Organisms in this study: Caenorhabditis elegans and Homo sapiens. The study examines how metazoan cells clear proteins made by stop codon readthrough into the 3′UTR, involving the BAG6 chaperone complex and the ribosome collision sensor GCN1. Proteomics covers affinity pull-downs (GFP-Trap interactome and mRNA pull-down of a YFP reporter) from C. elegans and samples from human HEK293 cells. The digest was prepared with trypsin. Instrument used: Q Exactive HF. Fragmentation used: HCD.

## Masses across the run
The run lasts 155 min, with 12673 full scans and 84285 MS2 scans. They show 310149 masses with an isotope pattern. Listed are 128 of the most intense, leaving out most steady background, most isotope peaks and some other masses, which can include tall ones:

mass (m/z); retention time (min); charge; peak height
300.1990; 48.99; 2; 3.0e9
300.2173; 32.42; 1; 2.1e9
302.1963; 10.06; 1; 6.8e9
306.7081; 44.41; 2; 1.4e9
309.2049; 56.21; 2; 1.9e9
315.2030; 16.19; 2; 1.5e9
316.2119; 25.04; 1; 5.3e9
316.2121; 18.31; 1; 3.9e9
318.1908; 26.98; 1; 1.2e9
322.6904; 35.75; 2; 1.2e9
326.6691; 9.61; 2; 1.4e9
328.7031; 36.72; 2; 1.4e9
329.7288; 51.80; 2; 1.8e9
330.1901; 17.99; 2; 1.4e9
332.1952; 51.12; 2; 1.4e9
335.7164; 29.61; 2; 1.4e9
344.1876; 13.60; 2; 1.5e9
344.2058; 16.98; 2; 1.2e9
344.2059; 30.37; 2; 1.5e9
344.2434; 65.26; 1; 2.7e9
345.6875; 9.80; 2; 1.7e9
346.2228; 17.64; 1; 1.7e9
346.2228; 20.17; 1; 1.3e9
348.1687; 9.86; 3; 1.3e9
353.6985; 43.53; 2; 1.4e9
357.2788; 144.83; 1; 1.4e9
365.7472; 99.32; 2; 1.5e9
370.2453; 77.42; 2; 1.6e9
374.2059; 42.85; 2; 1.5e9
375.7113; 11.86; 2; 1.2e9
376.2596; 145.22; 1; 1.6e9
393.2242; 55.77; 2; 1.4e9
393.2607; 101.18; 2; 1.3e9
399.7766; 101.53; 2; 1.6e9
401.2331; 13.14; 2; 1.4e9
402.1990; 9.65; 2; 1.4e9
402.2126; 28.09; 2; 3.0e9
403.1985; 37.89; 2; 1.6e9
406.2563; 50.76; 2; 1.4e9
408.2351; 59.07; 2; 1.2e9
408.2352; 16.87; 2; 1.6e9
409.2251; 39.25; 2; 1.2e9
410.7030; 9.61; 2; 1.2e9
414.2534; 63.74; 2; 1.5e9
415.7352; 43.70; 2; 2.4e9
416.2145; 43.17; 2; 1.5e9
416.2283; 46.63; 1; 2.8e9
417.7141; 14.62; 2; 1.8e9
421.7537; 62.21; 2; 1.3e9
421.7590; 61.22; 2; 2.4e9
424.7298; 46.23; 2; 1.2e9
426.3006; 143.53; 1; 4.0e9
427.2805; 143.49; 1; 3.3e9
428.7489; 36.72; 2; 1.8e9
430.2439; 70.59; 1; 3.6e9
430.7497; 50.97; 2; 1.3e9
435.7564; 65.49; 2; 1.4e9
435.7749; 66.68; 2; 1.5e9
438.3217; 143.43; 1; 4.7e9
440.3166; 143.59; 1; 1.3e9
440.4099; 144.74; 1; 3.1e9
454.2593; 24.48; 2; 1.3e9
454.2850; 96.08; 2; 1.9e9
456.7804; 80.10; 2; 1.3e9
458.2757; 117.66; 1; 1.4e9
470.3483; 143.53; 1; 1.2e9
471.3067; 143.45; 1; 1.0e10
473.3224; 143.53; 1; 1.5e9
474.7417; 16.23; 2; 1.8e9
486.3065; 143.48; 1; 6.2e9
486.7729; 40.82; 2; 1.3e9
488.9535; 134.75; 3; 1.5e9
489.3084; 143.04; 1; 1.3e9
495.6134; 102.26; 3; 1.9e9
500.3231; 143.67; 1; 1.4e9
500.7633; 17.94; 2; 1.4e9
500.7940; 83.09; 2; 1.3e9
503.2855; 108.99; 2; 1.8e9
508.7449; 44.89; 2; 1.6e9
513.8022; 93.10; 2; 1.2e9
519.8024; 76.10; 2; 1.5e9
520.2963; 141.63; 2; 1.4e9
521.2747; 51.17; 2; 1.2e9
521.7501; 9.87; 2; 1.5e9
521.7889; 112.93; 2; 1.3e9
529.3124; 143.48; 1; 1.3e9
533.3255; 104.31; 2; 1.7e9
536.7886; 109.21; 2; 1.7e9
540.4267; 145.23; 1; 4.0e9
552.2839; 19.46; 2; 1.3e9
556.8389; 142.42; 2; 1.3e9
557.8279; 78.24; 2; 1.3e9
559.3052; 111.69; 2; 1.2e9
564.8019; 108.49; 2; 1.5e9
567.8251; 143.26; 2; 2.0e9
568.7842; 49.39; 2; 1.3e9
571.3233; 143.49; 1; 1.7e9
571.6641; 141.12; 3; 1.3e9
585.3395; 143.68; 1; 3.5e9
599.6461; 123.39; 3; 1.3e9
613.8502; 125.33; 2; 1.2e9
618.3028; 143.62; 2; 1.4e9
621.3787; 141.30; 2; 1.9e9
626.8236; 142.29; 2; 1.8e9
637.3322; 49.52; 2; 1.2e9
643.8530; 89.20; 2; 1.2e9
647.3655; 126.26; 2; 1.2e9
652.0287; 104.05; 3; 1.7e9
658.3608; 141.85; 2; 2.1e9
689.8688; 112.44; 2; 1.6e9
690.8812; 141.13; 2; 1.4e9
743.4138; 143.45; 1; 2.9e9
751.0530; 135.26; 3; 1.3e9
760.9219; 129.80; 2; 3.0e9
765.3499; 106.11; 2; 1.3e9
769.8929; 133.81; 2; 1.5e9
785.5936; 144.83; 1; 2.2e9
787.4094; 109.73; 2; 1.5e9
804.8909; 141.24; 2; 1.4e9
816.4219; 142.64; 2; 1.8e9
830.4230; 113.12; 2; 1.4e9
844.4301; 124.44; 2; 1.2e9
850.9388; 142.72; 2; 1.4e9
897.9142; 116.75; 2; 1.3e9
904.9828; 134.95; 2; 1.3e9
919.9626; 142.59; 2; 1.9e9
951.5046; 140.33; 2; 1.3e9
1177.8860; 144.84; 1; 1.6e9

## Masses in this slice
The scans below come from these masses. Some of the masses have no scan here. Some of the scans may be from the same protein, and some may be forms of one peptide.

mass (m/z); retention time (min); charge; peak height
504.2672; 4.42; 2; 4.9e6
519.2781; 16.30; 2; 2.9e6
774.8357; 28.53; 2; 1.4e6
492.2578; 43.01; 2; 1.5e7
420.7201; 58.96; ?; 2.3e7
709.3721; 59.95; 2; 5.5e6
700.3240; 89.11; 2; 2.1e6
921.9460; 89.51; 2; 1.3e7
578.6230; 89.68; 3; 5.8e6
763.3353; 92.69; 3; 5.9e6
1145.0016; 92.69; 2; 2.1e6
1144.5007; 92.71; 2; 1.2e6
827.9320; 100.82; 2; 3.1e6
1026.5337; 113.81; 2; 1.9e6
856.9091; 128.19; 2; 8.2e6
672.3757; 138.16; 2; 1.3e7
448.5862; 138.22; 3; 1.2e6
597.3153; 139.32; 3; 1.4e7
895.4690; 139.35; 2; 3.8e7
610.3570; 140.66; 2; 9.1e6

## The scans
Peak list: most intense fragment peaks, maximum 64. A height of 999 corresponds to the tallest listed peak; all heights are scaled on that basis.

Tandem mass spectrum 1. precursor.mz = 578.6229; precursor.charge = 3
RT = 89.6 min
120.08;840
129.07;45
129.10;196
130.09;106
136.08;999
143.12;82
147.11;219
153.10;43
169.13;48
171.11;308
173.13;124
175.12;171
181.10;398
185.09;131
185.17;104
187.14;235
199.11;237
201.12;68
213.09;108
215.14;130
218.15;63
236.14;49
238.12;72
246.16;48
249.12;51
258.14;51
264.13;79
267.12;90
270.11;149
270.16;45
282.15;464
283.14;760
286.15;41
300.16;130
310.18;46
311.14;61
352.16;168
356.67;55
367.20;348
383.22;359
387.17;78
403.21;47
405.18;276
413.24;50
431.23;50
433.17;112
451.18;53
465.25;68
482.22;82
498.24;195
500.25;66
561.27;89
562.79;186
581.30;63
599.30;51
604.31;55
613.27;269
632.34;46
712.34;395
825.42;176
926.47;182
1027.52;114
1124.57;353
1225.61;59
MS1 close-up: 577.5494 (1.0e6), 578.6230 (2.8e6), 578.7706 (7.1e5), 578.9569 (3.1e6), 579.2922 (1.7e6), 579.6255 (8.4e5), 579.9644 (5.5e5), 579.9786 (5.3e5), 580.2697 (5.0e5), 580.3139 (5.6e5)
Call: FYPTTPTTIVDDHAR
Assignment confidence: 0.99
Ion assignments: 120.08 imm(F); 136.08 imm(Y); 171.11 int. PT-CO; 175.12 y1; 181.10 int. PT-H2O; 187.14 int. TI-CO; 199.11 int. PT; 215.14 int. TI; 246.16 y2; 282.15 int. PTT-H2O; 283.14 a2; 300.16 int. PTT; 311.14 b2; 356.67 y6^2; 383.22 y3; 413.24 int. PTTI; 498.24 y4; 562.79 y10^2; 599.30 int. PTTPTT; 604.31 y11-H2O^2; 613.27 y5; 712.34 y6; 825.42 y7; 926.47 y8; 1027.52 y9; 1124.57 y10; 1225.61 y11

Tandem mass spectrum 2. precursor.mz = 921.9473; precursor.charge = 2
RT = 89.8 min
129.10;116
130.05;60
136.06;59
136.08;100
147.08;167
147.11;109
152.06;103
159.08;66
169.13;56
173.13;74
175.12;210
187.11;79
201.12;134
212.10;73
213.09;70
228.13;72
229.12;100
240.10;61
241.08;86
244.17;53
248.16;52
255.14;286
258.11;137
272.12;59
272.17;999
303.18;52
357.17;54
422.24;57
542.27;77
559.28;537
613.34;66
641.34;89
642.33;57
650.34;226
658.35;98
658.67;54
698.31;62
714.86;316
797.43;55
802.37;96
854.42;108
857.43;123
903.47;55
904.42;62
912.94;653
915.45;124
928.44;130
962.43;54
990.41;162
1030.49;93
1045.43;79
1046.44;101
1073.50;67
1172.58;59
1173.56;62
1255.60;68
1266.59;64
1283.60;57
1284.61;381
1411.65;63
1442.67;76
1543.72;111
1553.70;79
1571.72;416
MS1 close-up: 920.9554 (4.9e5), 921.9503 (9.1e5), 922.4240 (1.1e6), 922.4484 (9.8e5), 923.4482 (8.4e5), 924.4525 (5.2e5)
Call: EVADELRDIGADSAEPR
Assignment confidence: 0.99
Ion assignments: 159.08 int. SA; 175.12 y1; 201.12 a2; 229.12 b2; 255.14 y2-NH3; 272.17 y2; 357.17 int. DIGA; 542.27 y5-NH3; 559.28 y5; 641.34 y12-H2O^2; 650.34 y12^2; 714.86 y13^2; 802.37 y8; 857.43 y16^2; 912.94 prec-H2O^2; 915.45 y9; 928.44 b8; 1030.49 y10; 1266.59 b12-H2O; 1284.61 b12; 1442.67 b14; 1543.72 y14; 1553.70 b15-H2O; 1571.72 b15

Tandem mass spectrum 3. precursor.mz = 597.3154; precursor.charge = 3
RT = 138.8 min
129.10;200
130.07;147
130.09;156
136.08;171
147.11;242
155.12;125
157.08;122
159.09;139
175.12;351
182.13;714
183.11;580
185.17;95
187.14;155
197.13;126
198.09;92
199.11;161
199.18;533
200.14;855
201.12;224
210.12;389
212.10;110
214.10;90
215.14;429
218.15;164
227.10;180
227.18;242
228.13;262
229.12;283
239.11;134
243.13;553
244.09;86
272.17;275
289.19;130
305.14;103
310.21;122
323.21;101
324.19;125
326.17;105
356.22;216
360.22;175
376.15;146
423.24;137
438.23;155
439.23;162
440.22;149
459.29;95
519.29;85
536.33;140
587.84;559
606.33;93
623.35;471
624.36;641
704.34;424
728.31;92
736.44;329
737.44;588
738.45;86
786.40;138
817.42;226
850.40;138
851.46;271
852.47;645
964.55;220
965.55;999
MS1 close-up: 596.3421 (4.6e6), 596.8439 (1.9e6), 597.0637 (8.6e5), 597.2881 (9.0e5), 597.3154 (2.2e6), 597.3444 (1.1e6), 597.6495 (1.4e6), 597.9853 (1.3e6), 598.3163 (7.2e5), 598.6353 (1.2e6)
Call: LEILETLQDEM[Oxidation]VAAAK
Assignment confidence: 0.99
Ion assignments: 129.10 y1-H2O; 130.09 y1-NH3; 147.11 y1; 200.14 y2-H2O; 201.12 y2-NH3; 215.14 a2; 218.15 y2; 243.13 b2; 289.19 y3; 356.22 b3; 360.22 y4; 459.29 y5; 606.33 y6; 786.40 y8-CH4SO; 850.40 y8
Likely also present: QVLDISITFR, charge 2, m/z 596.34; its peaks: 175.12 y1; 228.13 b2; 423.24 y3; 623.35 y5; 736.44 y6; 851.46 y7; 964.55 y8

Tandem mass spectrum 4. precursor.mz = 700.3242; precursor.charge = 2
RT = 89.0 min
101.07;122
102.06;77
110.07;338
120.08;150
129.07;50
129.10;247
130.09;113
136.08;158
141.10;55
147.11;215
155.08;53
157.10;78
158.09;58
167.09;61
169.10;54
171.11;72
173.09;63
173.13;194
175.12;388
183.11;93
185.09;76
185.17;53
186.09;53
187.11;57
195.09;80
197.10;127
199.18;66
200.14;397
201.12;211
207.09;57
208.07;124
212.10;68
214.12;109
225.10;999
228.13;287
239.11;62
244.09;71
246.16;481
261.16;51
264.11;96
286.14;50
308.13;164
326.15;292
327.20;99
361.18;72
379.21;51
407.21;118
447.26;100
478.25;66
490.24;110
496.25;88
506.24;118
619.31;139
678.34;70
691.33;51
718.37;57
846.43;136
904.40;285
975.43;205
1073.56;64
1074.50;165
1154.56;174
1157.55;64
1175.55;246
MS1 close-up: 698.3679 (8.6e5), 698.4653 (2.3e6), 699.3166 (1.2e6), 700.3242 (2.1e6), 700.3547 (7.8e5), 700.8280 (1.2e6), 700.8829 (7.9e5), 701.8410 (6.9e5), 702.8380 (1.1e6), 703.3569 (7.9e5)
Call: SHTVAPWDW[Oxidation]ER
Assignment confidence: 0.35
Could also be: SHTVAPW[Oxidation]DWER (confidence 0.30); SHTVAP[Oxidation]WDWER (confidence 0.10)
Localization is not certain.
Ion assignments, assuming the first: 102.06 imm(E); 110.07 imm(H); 141.10 int. AP-CO; 158.09 y1-NH3; 169.10 int. AP; 171.11 int. VA; 173.13 int. TV-CO; 175.12 y1; 183.11 int. TV-H2O; 197.10 a2; 201.12 int. TV; 207.09 b2-H2O; 225.10 b2; 239.11 int. HT; 308.13 b3-H2O; 326.15 b3; 407.21 b4-H2O; 478.25 b5-H2O; 496.25 b5; 506.24 y3; 904.40 y6; 975.43 y7; 1074.50 y8; 1157.55 y9-H2O; 1175.55 y9

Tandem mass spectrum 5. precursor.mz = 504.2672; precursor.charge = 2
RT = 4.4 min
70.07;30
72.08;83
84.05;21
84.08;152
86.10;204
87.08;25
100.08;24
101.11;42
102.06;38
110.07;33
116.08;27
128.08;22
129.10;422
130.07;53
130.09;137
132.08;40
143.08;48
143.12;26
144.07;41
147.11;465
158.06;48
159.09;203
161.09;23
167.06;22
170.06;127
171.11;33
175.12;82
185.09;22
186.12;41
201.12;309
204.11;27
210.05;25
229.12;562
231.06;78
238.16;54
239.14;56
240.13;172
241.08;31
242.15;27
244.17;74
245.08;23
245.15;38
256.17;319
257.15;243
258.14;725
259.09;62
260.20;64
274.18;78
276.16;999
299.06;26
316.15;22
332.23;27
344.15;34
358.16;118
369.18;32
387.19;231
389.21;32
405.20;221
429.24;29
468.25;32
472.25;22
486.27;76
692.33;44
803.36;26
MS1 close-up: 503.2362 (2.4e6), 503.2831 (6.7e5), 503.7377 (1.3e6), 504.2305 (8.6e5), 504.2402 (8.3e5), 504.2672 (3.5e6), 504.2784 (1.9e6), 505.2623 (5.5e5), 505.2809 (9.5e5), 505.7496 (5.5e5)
Call: unidentified

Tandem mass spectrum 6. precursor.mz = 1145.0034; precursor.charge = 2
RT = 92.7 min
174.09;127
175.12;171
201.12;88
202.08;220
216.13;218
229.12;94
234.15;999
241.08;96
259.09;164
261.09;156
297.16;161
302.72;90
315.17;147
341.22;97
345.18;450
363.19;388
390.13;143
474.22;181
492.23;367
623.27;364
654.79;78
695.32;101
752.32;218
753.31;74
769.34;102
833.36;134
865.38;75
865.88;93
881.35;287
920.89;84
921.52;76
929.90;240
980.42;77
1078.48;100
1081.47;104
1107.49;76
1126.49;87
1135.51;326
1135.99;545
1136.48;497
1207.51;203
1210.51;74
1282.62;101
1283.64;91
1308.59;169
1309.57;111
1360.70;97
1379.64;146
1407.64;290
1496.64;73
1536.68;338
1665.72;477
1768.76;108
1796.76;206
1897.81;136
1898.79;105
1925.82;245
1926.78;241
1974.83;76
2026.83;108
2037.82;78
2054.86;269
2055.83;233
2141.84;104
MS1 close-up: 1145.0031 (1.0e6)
Call: NSIDESERFETVEEMEESK isolated at M+1
Assignment confidence: 0.99
Ion assignments: 174.09 a2; 201.12 int. SI; 202.08 b2; 216.13 y2-H2O; 229.12 int. ID; 234.15 y2; 241.08 int. EE-H2O; 259.09 int. EE; 261.09 int. EM; 297.16 b3-H2O; 315.17 b3; 345.18 y3-H2O; 363.19 y3; 390.13 int. EEM; 474.22 y4-H2O; 492.23 y4; 623.27 y5; 654.79 b11^2; 695.32 b12-H2O^2; 752.32 y6; 833.36 b14^2; 865.38 y14^2; 865.88 y14^2 13C; 881.35 y7; 920.89 y15-H2O^2; 929.90 y15^2; 980.42 y8; 1078.48 b9; 1081.47 y9; 1135.51 prec-H2O^2; 1135.99 prec-NH3^2; 1207.51 b10; 1210.51 y10; 1308.59 b11; 1379.64 a12; 1407.64 b12; 1496.64 y12-NH3; 1536.68 b13; 1665.72 b14; 1796.76 b15; 1897.81 a16; 1925.82 b16; 2037.82 b17-NH3; 2054.86 b17; 2141.84 b18

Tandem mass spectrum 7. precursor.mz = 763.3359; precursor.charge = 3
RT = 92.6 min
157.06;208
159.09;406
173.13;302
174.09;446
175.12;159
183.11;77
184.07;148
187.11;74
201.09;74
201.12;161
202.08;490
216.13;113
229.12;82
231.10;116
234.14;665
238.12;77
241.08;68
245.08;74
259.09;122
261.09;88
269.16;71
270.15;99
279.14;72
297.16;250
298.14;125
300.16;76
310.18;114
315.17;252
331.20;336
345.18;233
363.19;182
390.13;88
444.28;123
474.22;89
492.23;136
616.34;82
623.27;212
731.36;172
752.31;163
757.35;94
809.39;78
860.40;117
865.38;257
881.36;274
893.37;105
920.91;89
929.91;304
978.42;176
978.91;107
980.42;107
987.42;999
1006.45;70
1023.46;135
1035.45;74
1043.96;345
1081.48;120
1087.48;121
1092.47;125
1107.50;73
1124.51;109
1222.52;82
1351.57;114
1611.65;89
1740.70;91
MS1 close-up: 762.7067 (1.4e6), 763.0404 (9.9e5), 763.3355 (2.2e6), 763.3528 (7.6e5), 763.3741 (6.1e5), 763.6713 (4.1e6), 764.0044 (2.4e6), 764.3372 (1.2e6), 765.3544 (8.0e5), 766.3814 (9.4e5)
Call: NSIDESERFETVEEMEESK
Assignment confidence: 0.99
Ion assignments: 173.13 int. SI-CO; 174.09 a2; 183.11 int. SI-H2O; 184.07 b2-H2O; 201.12 int. SI; 202.08 b2; 216.13 y2-H2O; 229.12 int. ID; 231.10 int. ET; 234.14 y2; 241.08 int. EE-H2O; 245.08 int. DE; 259.09 int. EE; 261.09 int. EM; 297.16 b3-H2O; 298.14 b3-NH3; 315.17 b3; 345.18 y3-H2O; 363.19 y3; 474.22 y4-H2O; 492.23 y4; 623.27 y5; 752.31 y6; 757.35 y12^2; 865.38 y14^2; 881.36 y7; 920.91 y15-H2O^2; 929.91 y15^2; 978.91 y16-NH3^2; 980.42 y8; 987.42 y16^2; 1035.45 y17-NH3^2; 1043.96 y17^2; 1081.48 y9; 1087.48 y18^2

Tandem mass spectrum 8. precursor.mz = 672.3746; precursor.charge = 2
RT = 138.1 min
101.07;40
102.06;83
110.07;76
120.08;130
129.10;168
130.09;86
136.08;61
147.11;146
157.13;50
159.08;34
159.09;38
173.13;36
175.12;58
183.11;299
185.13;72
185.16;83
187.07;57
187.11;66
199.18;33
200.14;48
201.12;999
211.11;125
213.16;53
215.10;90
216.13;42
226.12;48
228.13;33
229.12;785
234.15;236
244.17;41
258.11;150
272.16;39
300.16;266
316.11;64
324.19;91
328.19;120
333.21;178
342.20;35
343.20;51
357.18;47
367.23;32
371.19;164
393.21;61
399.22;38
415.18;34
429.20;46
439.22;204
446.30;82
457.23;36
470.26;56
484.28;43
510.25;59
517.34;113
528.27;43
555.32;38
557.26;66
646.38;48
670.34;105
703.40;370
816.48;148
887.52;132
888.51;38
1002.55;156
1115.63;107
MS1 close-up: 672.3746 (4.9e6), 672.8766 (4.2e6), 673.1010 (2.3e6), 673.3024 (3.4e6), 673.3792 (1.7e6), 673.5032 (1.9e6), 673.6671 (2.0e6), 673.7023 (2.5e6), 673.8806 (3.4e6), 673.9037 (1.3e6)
Call: EVLDALGEALVSK
Assignment confidence: 0.99
Ion assignments: 102.06 a1; 129.10 y1-H2O; 130.09 y1-NH3; 147.11 y1; 157.13 int. AL-CO; 159.08 int. DA-CO; 185.13 int. AL; 185.16 int. VL-CO; 187.07 int. DA; 187.11 int. VS; 201.12 a2; 211.11 b2-H2O; 213.16 int. VL; 216.13 y2-H2O; 229.12 b2; 234.15 y2; 258.11 int. GEA; 300.16 int. LDA; 324.19 b3-H2O; 328.19 int. VLD; 333.21 y3; 342.20 b3; 343.20 y7-H2O^2; 357.18 int. DALG; 371.19 int. ALGE; 399.22 int. VLDA; 439.22 b4-H2O; 446.30 y4; 457.23 b4; 510.25 b5-H2O; 517.34 y5; 528.27 b5; 646.38 y6; 703.40 y7; 816.48 y8; 887.52 y9; 1002.55 y10; 1115.63 y11

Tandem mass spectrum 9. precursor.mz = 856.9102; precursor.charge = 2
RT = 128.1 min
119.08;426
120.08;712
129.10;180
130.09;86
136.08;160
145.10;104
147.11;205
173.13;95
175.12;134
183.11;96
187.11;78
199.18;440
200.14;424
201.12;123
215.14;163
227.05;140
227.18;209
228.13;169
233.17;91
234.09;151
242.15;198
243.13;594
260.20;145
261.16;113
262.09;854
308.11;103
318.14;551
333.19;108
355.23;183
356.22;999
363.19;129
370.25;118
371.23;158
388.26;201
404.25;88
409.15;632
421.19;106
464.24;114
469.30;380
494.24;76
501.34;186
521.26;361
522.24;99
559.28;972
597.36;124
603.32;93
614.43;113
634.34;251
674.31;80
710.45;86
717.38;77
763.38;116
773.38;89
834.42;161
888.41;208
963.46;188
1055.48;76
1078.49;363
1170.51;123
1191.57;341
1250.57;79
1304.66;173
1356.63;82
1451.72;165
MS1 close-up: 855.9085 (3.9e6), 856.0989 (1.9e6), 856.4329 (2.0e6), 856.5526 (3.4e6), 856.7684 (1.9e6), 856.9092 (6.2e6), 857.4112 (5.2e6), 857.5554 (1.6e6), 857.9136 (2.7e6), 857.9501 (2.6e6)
Call: TC[Carbamidomethyl]FLLDEAELGTTDK
Assignment confidence: 0.99
Ion assignments: 120.08 imm(F); 129.10 y1-H2O; 130.09 y1-NH3; 147.11 y1; 234.09 a2; 262.09 b2; 363.19 y3; 409.15 b3; 421.19 int. C[Carbamidomethyl]FL; 464.24 y4; 494.24 a4; 521.26 y5; 522.24 b4; 634.34 y6; 763.38 y7; 834.42 y8; 963.46 y9; 1078.49 y10; 1191.57 y11; 1304.66 y12; 1451.72 y13

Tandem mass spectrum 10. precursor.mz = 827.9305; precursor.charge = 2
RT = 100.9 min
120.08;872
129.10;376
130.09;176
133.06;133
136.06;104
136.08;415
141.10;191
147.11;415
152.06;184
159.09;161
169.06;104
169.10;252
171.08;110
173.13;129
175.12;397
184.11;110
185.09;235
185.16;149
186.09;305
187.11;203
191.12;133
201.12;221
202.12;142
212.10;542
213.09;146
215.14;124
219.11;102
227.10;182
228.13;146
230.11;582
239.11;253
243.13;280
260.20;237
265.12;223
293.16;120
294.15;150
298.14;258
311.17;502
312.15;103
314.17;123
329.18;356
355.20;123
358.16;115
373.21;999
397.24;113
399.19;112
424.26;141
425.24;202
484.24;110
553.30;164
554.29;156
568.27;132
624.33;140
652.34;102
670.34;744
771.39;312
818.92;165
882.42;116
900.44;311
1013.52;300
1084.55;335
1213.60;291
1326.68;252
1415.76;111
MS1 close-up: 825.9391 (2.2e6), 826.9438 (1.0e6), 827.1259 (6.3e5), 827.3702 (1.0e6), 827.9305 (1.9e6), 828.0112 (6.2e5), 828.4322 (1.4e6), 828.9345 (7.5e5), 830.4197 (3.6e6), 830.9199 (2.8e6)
Call: QTVIEAIETPAEPEK
Assignment confidence: 0.99
Ion assignments: 129.10 y1-H2O; 130.09 y1-NH3; 141.10 int. PA-CO; 147.11 y1; 169.10 int. PA; 173.13 int. TV-CO; 201.12 int. TV; 202.12 a2; 212.10 b2-H2O; 213.09 b2-NH3; 215.14 int. IE-CO; 227.10 int. EP; 230.11 b2; 243.13 int. IE; 298.14 int. PAE; 311.17 b3-H2O; 312.15 b3-NH3; 314.17 int. IEA; 329.18 b3; 355.20 y3-H2O; 373.21 y3; 399.19 int. ETPA; 424.26 b4-H2O; 425.24 b4-NH3; 484.24 y4-H2O; 553.30 b5-H2O; 554.29 b5-NH3; 624.33 b6-H2O; 652.34 y6-H2O; 670.34 y6; 771.39 y7; 818.92 prec-H2O^2; 882.42 y8-H2O; 900.44 y8; 1013.52 y9; 1084.55 y10; 1213.60 y11; 1326.68 y12

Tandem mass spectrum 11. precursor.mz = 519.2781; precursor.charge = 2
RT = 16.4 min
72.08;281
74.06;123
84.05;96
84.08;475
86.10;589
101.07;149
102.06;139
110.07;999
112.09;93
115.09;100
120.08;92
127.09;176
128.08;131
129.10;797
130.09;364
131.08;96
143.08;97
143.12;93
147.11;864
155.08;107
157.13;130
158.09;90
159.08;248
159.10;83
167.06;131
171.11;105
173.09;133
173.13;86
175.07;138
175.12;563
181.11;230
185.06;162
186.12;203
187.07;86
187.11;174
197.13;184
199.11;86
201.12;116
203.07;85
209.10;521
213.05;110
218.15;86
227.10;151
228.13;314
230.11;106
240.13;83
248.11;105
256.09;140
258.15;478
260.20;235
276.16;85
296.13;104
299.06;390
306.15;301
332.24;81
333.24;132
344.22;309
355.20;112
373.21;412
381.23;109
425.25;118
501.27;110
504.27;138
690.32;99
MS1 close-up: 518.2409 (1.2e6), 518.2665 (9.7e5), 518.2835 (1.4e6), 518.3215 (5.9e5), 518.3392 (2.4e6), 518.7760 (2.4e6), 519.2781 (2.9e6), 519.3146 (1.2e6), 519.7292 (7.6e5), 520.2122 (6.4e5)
Call: HASPVATPEK isolated at M+1
Assignment confidence: 0.98
Ion assignments: 72.08 imm(V); 74.06 imm(T); 84.05 imm(E-H2O); 84.08 imm(K-NH3); 102.06 imm(E); 110.07 imm(H); 129.10 y1-H2O; 130.09 y1-NH3; 147.11 y1; 181.11 a2; 209.10 b2; 258.15 y2-H2O; 276.16 y2; 296.13 b3; 355.20 y3-H2O; 373.21 y3

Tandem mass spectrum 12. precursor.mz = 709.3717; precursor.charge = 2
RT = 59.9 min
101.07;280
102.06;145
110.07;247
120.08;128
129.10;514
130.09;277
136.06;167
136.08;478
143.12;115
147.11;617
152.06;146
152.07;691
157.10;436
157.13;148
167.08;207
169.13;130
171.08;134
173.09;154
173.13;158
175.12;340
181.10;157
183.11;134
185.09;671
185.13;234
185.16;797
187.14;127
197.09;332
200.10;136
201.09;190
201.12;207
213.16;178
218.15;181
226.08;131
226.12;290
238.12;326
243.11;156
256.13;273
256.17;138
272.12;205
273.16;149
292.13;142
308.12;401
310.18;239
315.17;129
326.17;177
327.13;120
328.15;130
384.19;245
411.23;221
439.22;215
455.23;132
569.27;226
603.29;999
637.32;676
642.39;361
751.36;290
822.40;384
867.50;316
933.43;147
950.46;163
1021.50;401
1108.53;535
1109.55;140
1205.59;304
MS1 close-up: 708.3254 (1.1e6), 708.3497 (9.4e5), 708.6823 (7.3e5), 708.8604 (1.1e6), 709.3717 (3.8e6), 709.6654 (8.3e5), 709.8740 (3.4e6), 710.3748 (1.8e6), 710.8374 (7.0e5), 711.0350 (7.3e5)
Call: LVPSAQANPETYK
Assignment confidence: 0.99
Ion assignments: 101.07 imm(Q); 102.06 imm(E); 129.10 y1-H2O; 130.09 y1-NH3; 136.08 imm(Y); 147.11 y1; 185.16 a2; 213.16 b2; 238.12 int. PSA-H2O; 256.13 int. PSA; 310.18 y2; 328.15 int. PET; 384.19 int. PSAQ; 411.23 y3; 455.23 int. PSAQA; 569.27 int. PSAQAN; 603.29 y11^2; 637.32 y5; 751.36 y6; 822.40 y7; 933.43 y8-NH3; 950.46 y8; 1021.50 y9; 1108.53 y10; 1205.59 y11

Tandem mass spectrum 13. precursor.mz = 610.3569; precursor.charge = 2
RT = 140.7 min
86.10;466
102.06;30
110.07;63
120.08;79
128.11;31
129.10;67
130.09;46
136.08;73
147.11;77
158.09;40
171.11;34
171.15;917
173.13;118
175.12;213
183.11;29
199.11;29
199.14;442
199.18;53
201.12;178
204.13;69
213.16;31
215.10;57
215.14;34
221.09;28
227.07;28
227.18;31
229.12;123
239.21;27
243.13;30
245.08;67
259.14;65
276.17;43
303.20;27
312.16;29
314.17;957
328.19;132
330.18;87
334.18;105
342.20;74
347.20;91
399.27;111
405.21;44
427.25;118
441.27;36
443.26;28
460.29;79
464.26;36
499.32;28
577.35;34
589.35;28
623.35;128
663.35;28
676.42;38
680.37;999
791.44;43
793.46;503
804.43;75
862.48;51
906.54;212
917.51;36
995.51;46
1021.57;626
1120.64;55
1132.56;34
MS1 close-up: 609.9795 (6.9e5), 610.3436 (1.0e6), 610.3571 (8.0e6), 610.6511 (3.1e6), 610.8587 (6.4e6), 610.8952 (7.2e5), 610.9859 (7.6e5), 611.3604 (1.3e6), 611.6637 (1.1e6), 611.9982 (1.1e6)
Call: VVDLIGYIATR
Assignment confidence: 0.99
Ion assignments: 86.10 imm(L/I); 136.08 imm(Y); 158.09 y1-NH3; 171.11 int. IG; 171.15 a2; 175.12 y1; 199.14 b2; 199.18 int. LI-CO; 201.12 int. DL-CO; 215.10 int. VD; 221.09 int. GY; 227.18 int. LI; 229.12 int. DL; 259.14 y2-NH3; 276.17 y2; 314.17 b3; 328.19 int. VDL; 330.18 y3-NH3; 334.18 int. IGY; 342.20 int. DLI; 347.20 y3; 405.21 int. GYIA; 427.25 b4; 441.27 int. VDLI; 443.26 y4-NH3; 460.29 y4; 623.35 y5; 663.35 y6-NH3; 680.37 y6; 793.46 y7; 906.54 y8; 1021.57 y9; 1120.64 y10

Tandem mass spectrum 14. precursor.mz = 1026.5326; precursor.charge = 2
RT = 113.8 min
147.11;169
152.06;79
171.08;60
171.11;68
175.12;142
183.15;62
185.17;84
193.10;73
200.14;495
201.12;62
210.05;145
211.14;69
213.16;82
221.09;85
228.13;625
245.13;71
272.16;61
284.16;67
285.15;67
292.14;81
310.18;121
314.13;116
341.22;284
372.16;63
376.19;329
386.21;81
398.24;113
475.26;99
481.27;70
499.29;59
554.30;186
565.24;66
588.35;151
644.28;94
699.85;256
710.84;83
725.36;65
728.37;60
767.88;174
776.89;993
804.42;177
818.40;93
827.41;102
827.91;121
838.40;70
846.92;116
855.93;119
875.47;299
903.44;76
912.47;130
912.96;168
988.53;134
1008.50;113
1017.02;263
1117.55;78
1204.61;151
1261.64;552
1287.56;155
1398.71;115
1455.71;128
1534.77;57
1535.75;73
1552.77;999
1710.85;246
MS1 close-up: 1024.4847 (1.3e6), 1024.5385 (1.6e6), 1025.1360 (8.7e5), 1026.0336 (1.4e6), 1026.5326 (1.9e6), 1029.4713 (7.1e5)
Call: NLLGTPGHGSEIASELVGSGR isolated at M+1
Assignment confidence: 0.99
Ion assignments: 171.11 int. LG; 175.12 y1; 185.17 int. LV-CO; 200.14 a2; 213.16 int. LV; 228.13 b2; 272.16 int. LGT; 292.14 int. PGH; 341.22 b3; 376.19 y4; 398.24 b4; 475.26 y5; 481.27 b5-H2O; 499.29 b5; 565.24 int. PGHGSE; 588.35 y6; 699.85 y14^2; 728.37 y15^2; 767.88 y16-H2O^2; 776.89 y16^2; 804.42 y8; 818.40 y17-H2O^2; 827.41 y17^2; 827.91 y17^2 13C; 846.92 y18-H2O^2; 855.93 y18^2; 875.47 y9; 912.47 y19^2; 988.53 y10; 1017.02 prec-H2O^2; 1204.61 y12; 1261.64 y13; 1398.71 y14; 1455.71 y15; 1534.77 y16-H2O; 1535.75 y16-NH3; 1552.77 y16; 1710.85 y18

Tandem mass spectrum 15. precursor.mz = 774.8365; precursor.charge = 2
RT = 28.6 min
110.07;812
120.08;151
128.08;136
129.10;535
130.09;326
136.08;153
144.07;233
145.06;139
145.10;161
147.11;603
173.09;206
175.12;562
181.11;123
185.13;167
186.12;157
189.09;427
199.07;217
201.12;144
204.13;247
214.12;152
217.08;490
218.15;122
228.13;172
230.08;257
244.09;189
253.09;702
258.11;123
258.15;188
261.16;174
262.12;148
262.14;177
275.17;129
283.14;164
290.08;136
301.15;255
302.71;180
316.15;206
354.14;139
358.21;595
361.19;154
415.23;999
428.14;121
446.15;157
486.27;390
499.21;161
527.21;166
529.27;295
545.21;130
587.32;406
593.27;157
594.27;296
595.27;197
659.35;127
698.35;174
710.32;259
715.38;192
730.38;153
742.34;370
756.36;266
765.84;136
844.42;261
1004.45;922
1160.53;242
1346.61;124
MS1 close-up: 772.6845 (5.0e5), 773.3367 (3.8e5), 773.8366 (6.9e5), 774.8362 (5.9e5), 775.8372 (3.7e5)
Call: DTN[Deamidated]GGVC[Carbamidomethyl]EQTAGPGGK
Assignment confidence: 0.90
Ion assignments: 129.10 y1-H2O; 130.09 y1-NH3; 145.10 int. TA-CO; 147.11 y1; 173.09 int. TA; 186.12 y2-H2O; 189.09 a2; 199.07 b2-H2O; 204.13 y2; 214.12 int. GGV; 217.08 b2; 230.08 int. N[Deamidated]GG; 258.11 int. EQ; 261.16 y3; 283.14 int. AGPG; 290.08 int. C[Carbamidomethyl]E; 301.15 int. QTA; 358.21 y4; 415.23 y5; 446.15 b5; 486.27 y6; 527.21 b6-H2O; 587.32 y7; 698.35 y8-NH3; 715.38 y8; 765.84 prec-H2O^2; 844.42 y9; 1004.45 y10; 1160.53 y12

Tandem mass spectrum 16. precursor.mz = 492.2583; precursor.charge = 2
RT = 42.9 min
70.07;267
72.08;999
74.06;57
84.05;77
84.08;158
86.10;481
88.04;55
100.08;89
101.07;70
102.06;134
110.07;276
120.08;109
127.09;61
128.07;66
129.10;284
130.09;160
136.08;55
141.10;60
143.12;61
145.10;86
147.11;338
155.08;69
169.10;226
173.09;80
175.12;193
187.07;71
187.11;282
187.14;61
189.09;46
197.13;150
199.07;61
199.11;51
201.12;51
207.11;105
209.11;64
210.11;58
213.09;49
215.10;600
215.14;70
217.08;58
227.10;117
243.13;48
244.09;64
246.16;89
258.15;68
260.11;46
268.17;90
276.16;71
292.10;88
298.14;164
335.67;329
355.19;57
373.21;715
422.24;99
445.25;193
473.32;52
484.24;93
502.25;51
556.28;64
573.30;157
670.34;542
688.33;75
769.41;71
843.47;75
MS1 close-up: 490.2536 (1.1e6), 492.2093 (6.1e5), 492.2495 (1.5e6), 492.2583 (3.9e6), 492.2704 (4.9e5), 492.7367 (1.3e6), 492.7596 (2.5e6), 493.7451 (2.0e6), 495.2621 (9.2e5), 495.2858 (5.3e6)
Call: VDVPAEPEK
Assignment confidence: 0.99
Ion assignments: 70.07 imm(P); 72.08 imm(V); 84.05 imm(E-H2O); 84.08 imm(K-NH3); 88.04 imm(D); 102.06 imm(E); 129.10 y1-H2O; 130.09 y1-NH3; 141.10 int. PA-CO; 147.11 y1; 169.10 int. PA; 187.11 a2; 197.13 int. VP; 199.11 int. EP-CO; 215.10 b2; 227.10 int. EP; 258.15 y2-H2O; 268.17 int. VPA; 276.16 y2; 298.14 int. PAE; 335.67 y6^2; 355.19 y3-H2O; 373.21 y3; 484.24 y4-H2O; 502.25 y4; 670.34 y6; 769.41 y7

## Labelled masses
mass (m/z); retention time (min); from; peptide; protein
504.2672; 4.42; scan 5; unknown; -
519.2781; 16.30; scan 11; HASPVATPEK isolated at M+1; frm-1
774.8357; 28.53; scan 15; DTN[Deamidated]GGVC[Carbamidomethyl]EQTAGPGGK; acdh-13
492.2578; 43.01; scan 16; VDVPAEPEK; frm-1
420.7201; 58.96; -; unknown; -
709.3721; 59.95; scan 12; LVPSAQANPETYK; frm-1
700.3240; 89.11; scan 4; SHTVAPWDW[Oxidation]ER (only a guess); Cytochrome c oxidase subunit 4 (P90860), if the peptide is right
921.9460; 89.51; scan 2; EVADELRDIGADSAEPR; abcf-1
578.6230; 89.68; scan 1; FYPTTPTTIVDDHAR; frm-1
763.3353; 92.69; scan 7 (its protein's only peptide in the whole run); NSIDESERFETVEEMEESK; txt-6 (rests on one peptide)
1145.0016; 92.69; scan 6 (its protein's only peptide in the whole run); NSIDESERFETVEEMEESK isolated at M+1; txt-6 (rests on one peptide)
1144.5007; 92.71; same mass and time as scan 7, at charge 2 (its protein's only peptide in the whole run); NSIDESERFETVEEMEESK; txt-6 (rests on one peptide)
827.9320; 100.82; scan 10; QTVIEAIETPAEPEK; frm-1
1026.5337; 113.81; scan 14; NLLGTPGHGSEIASELVGSGR isolated at M+1; acdh-13
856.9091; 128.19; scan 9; TC[Carbamidomethyl]FLLDEAELGTTDK; acdh-13
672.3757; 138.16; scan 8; EVLDALGEALVSK; abcf-1
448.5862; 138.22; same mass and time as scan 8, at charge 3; EVLDALGEALVSK; abcf-1
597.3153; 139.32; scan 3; LEILETLQDEM[Oxidation]VAAAK; Cytochrome c oxidase subunit 4 (P90860)
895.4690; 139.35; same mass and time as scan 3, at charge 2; LEILETLQDEM[Oxidation]VAAAK; Cytochrome c oxidase subunit 4 (P90860)
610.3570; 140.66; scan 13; VVDLIGYIATR; gpd-4 (or a close relative)

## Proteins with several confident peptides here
- Scans 1, 10, 11, 12 and 16: 5 peptides of Moesin/ezrin/radixin homolog 1 (frm-1, G5EEG8). These scans cover residues 104-118, 173-185, 1142-1151, 1164-1172 and 1264-1278 of its 4648 residues.
- Scans 2 and 8: 2 peptides of ABC transporter domain-containing protein (abcf-1, Q19554). These scans cover residues 190-206 and 609-621 of its 622 residues.
- Scans 9, 14 and 15: 3 peptides of Acyl-CoA dehydrogenase family member 9, mitochondrial (acdh-13, H2KYN3). These scans cover residues 196-211, 241-255 and 284-304 of its 617 residues.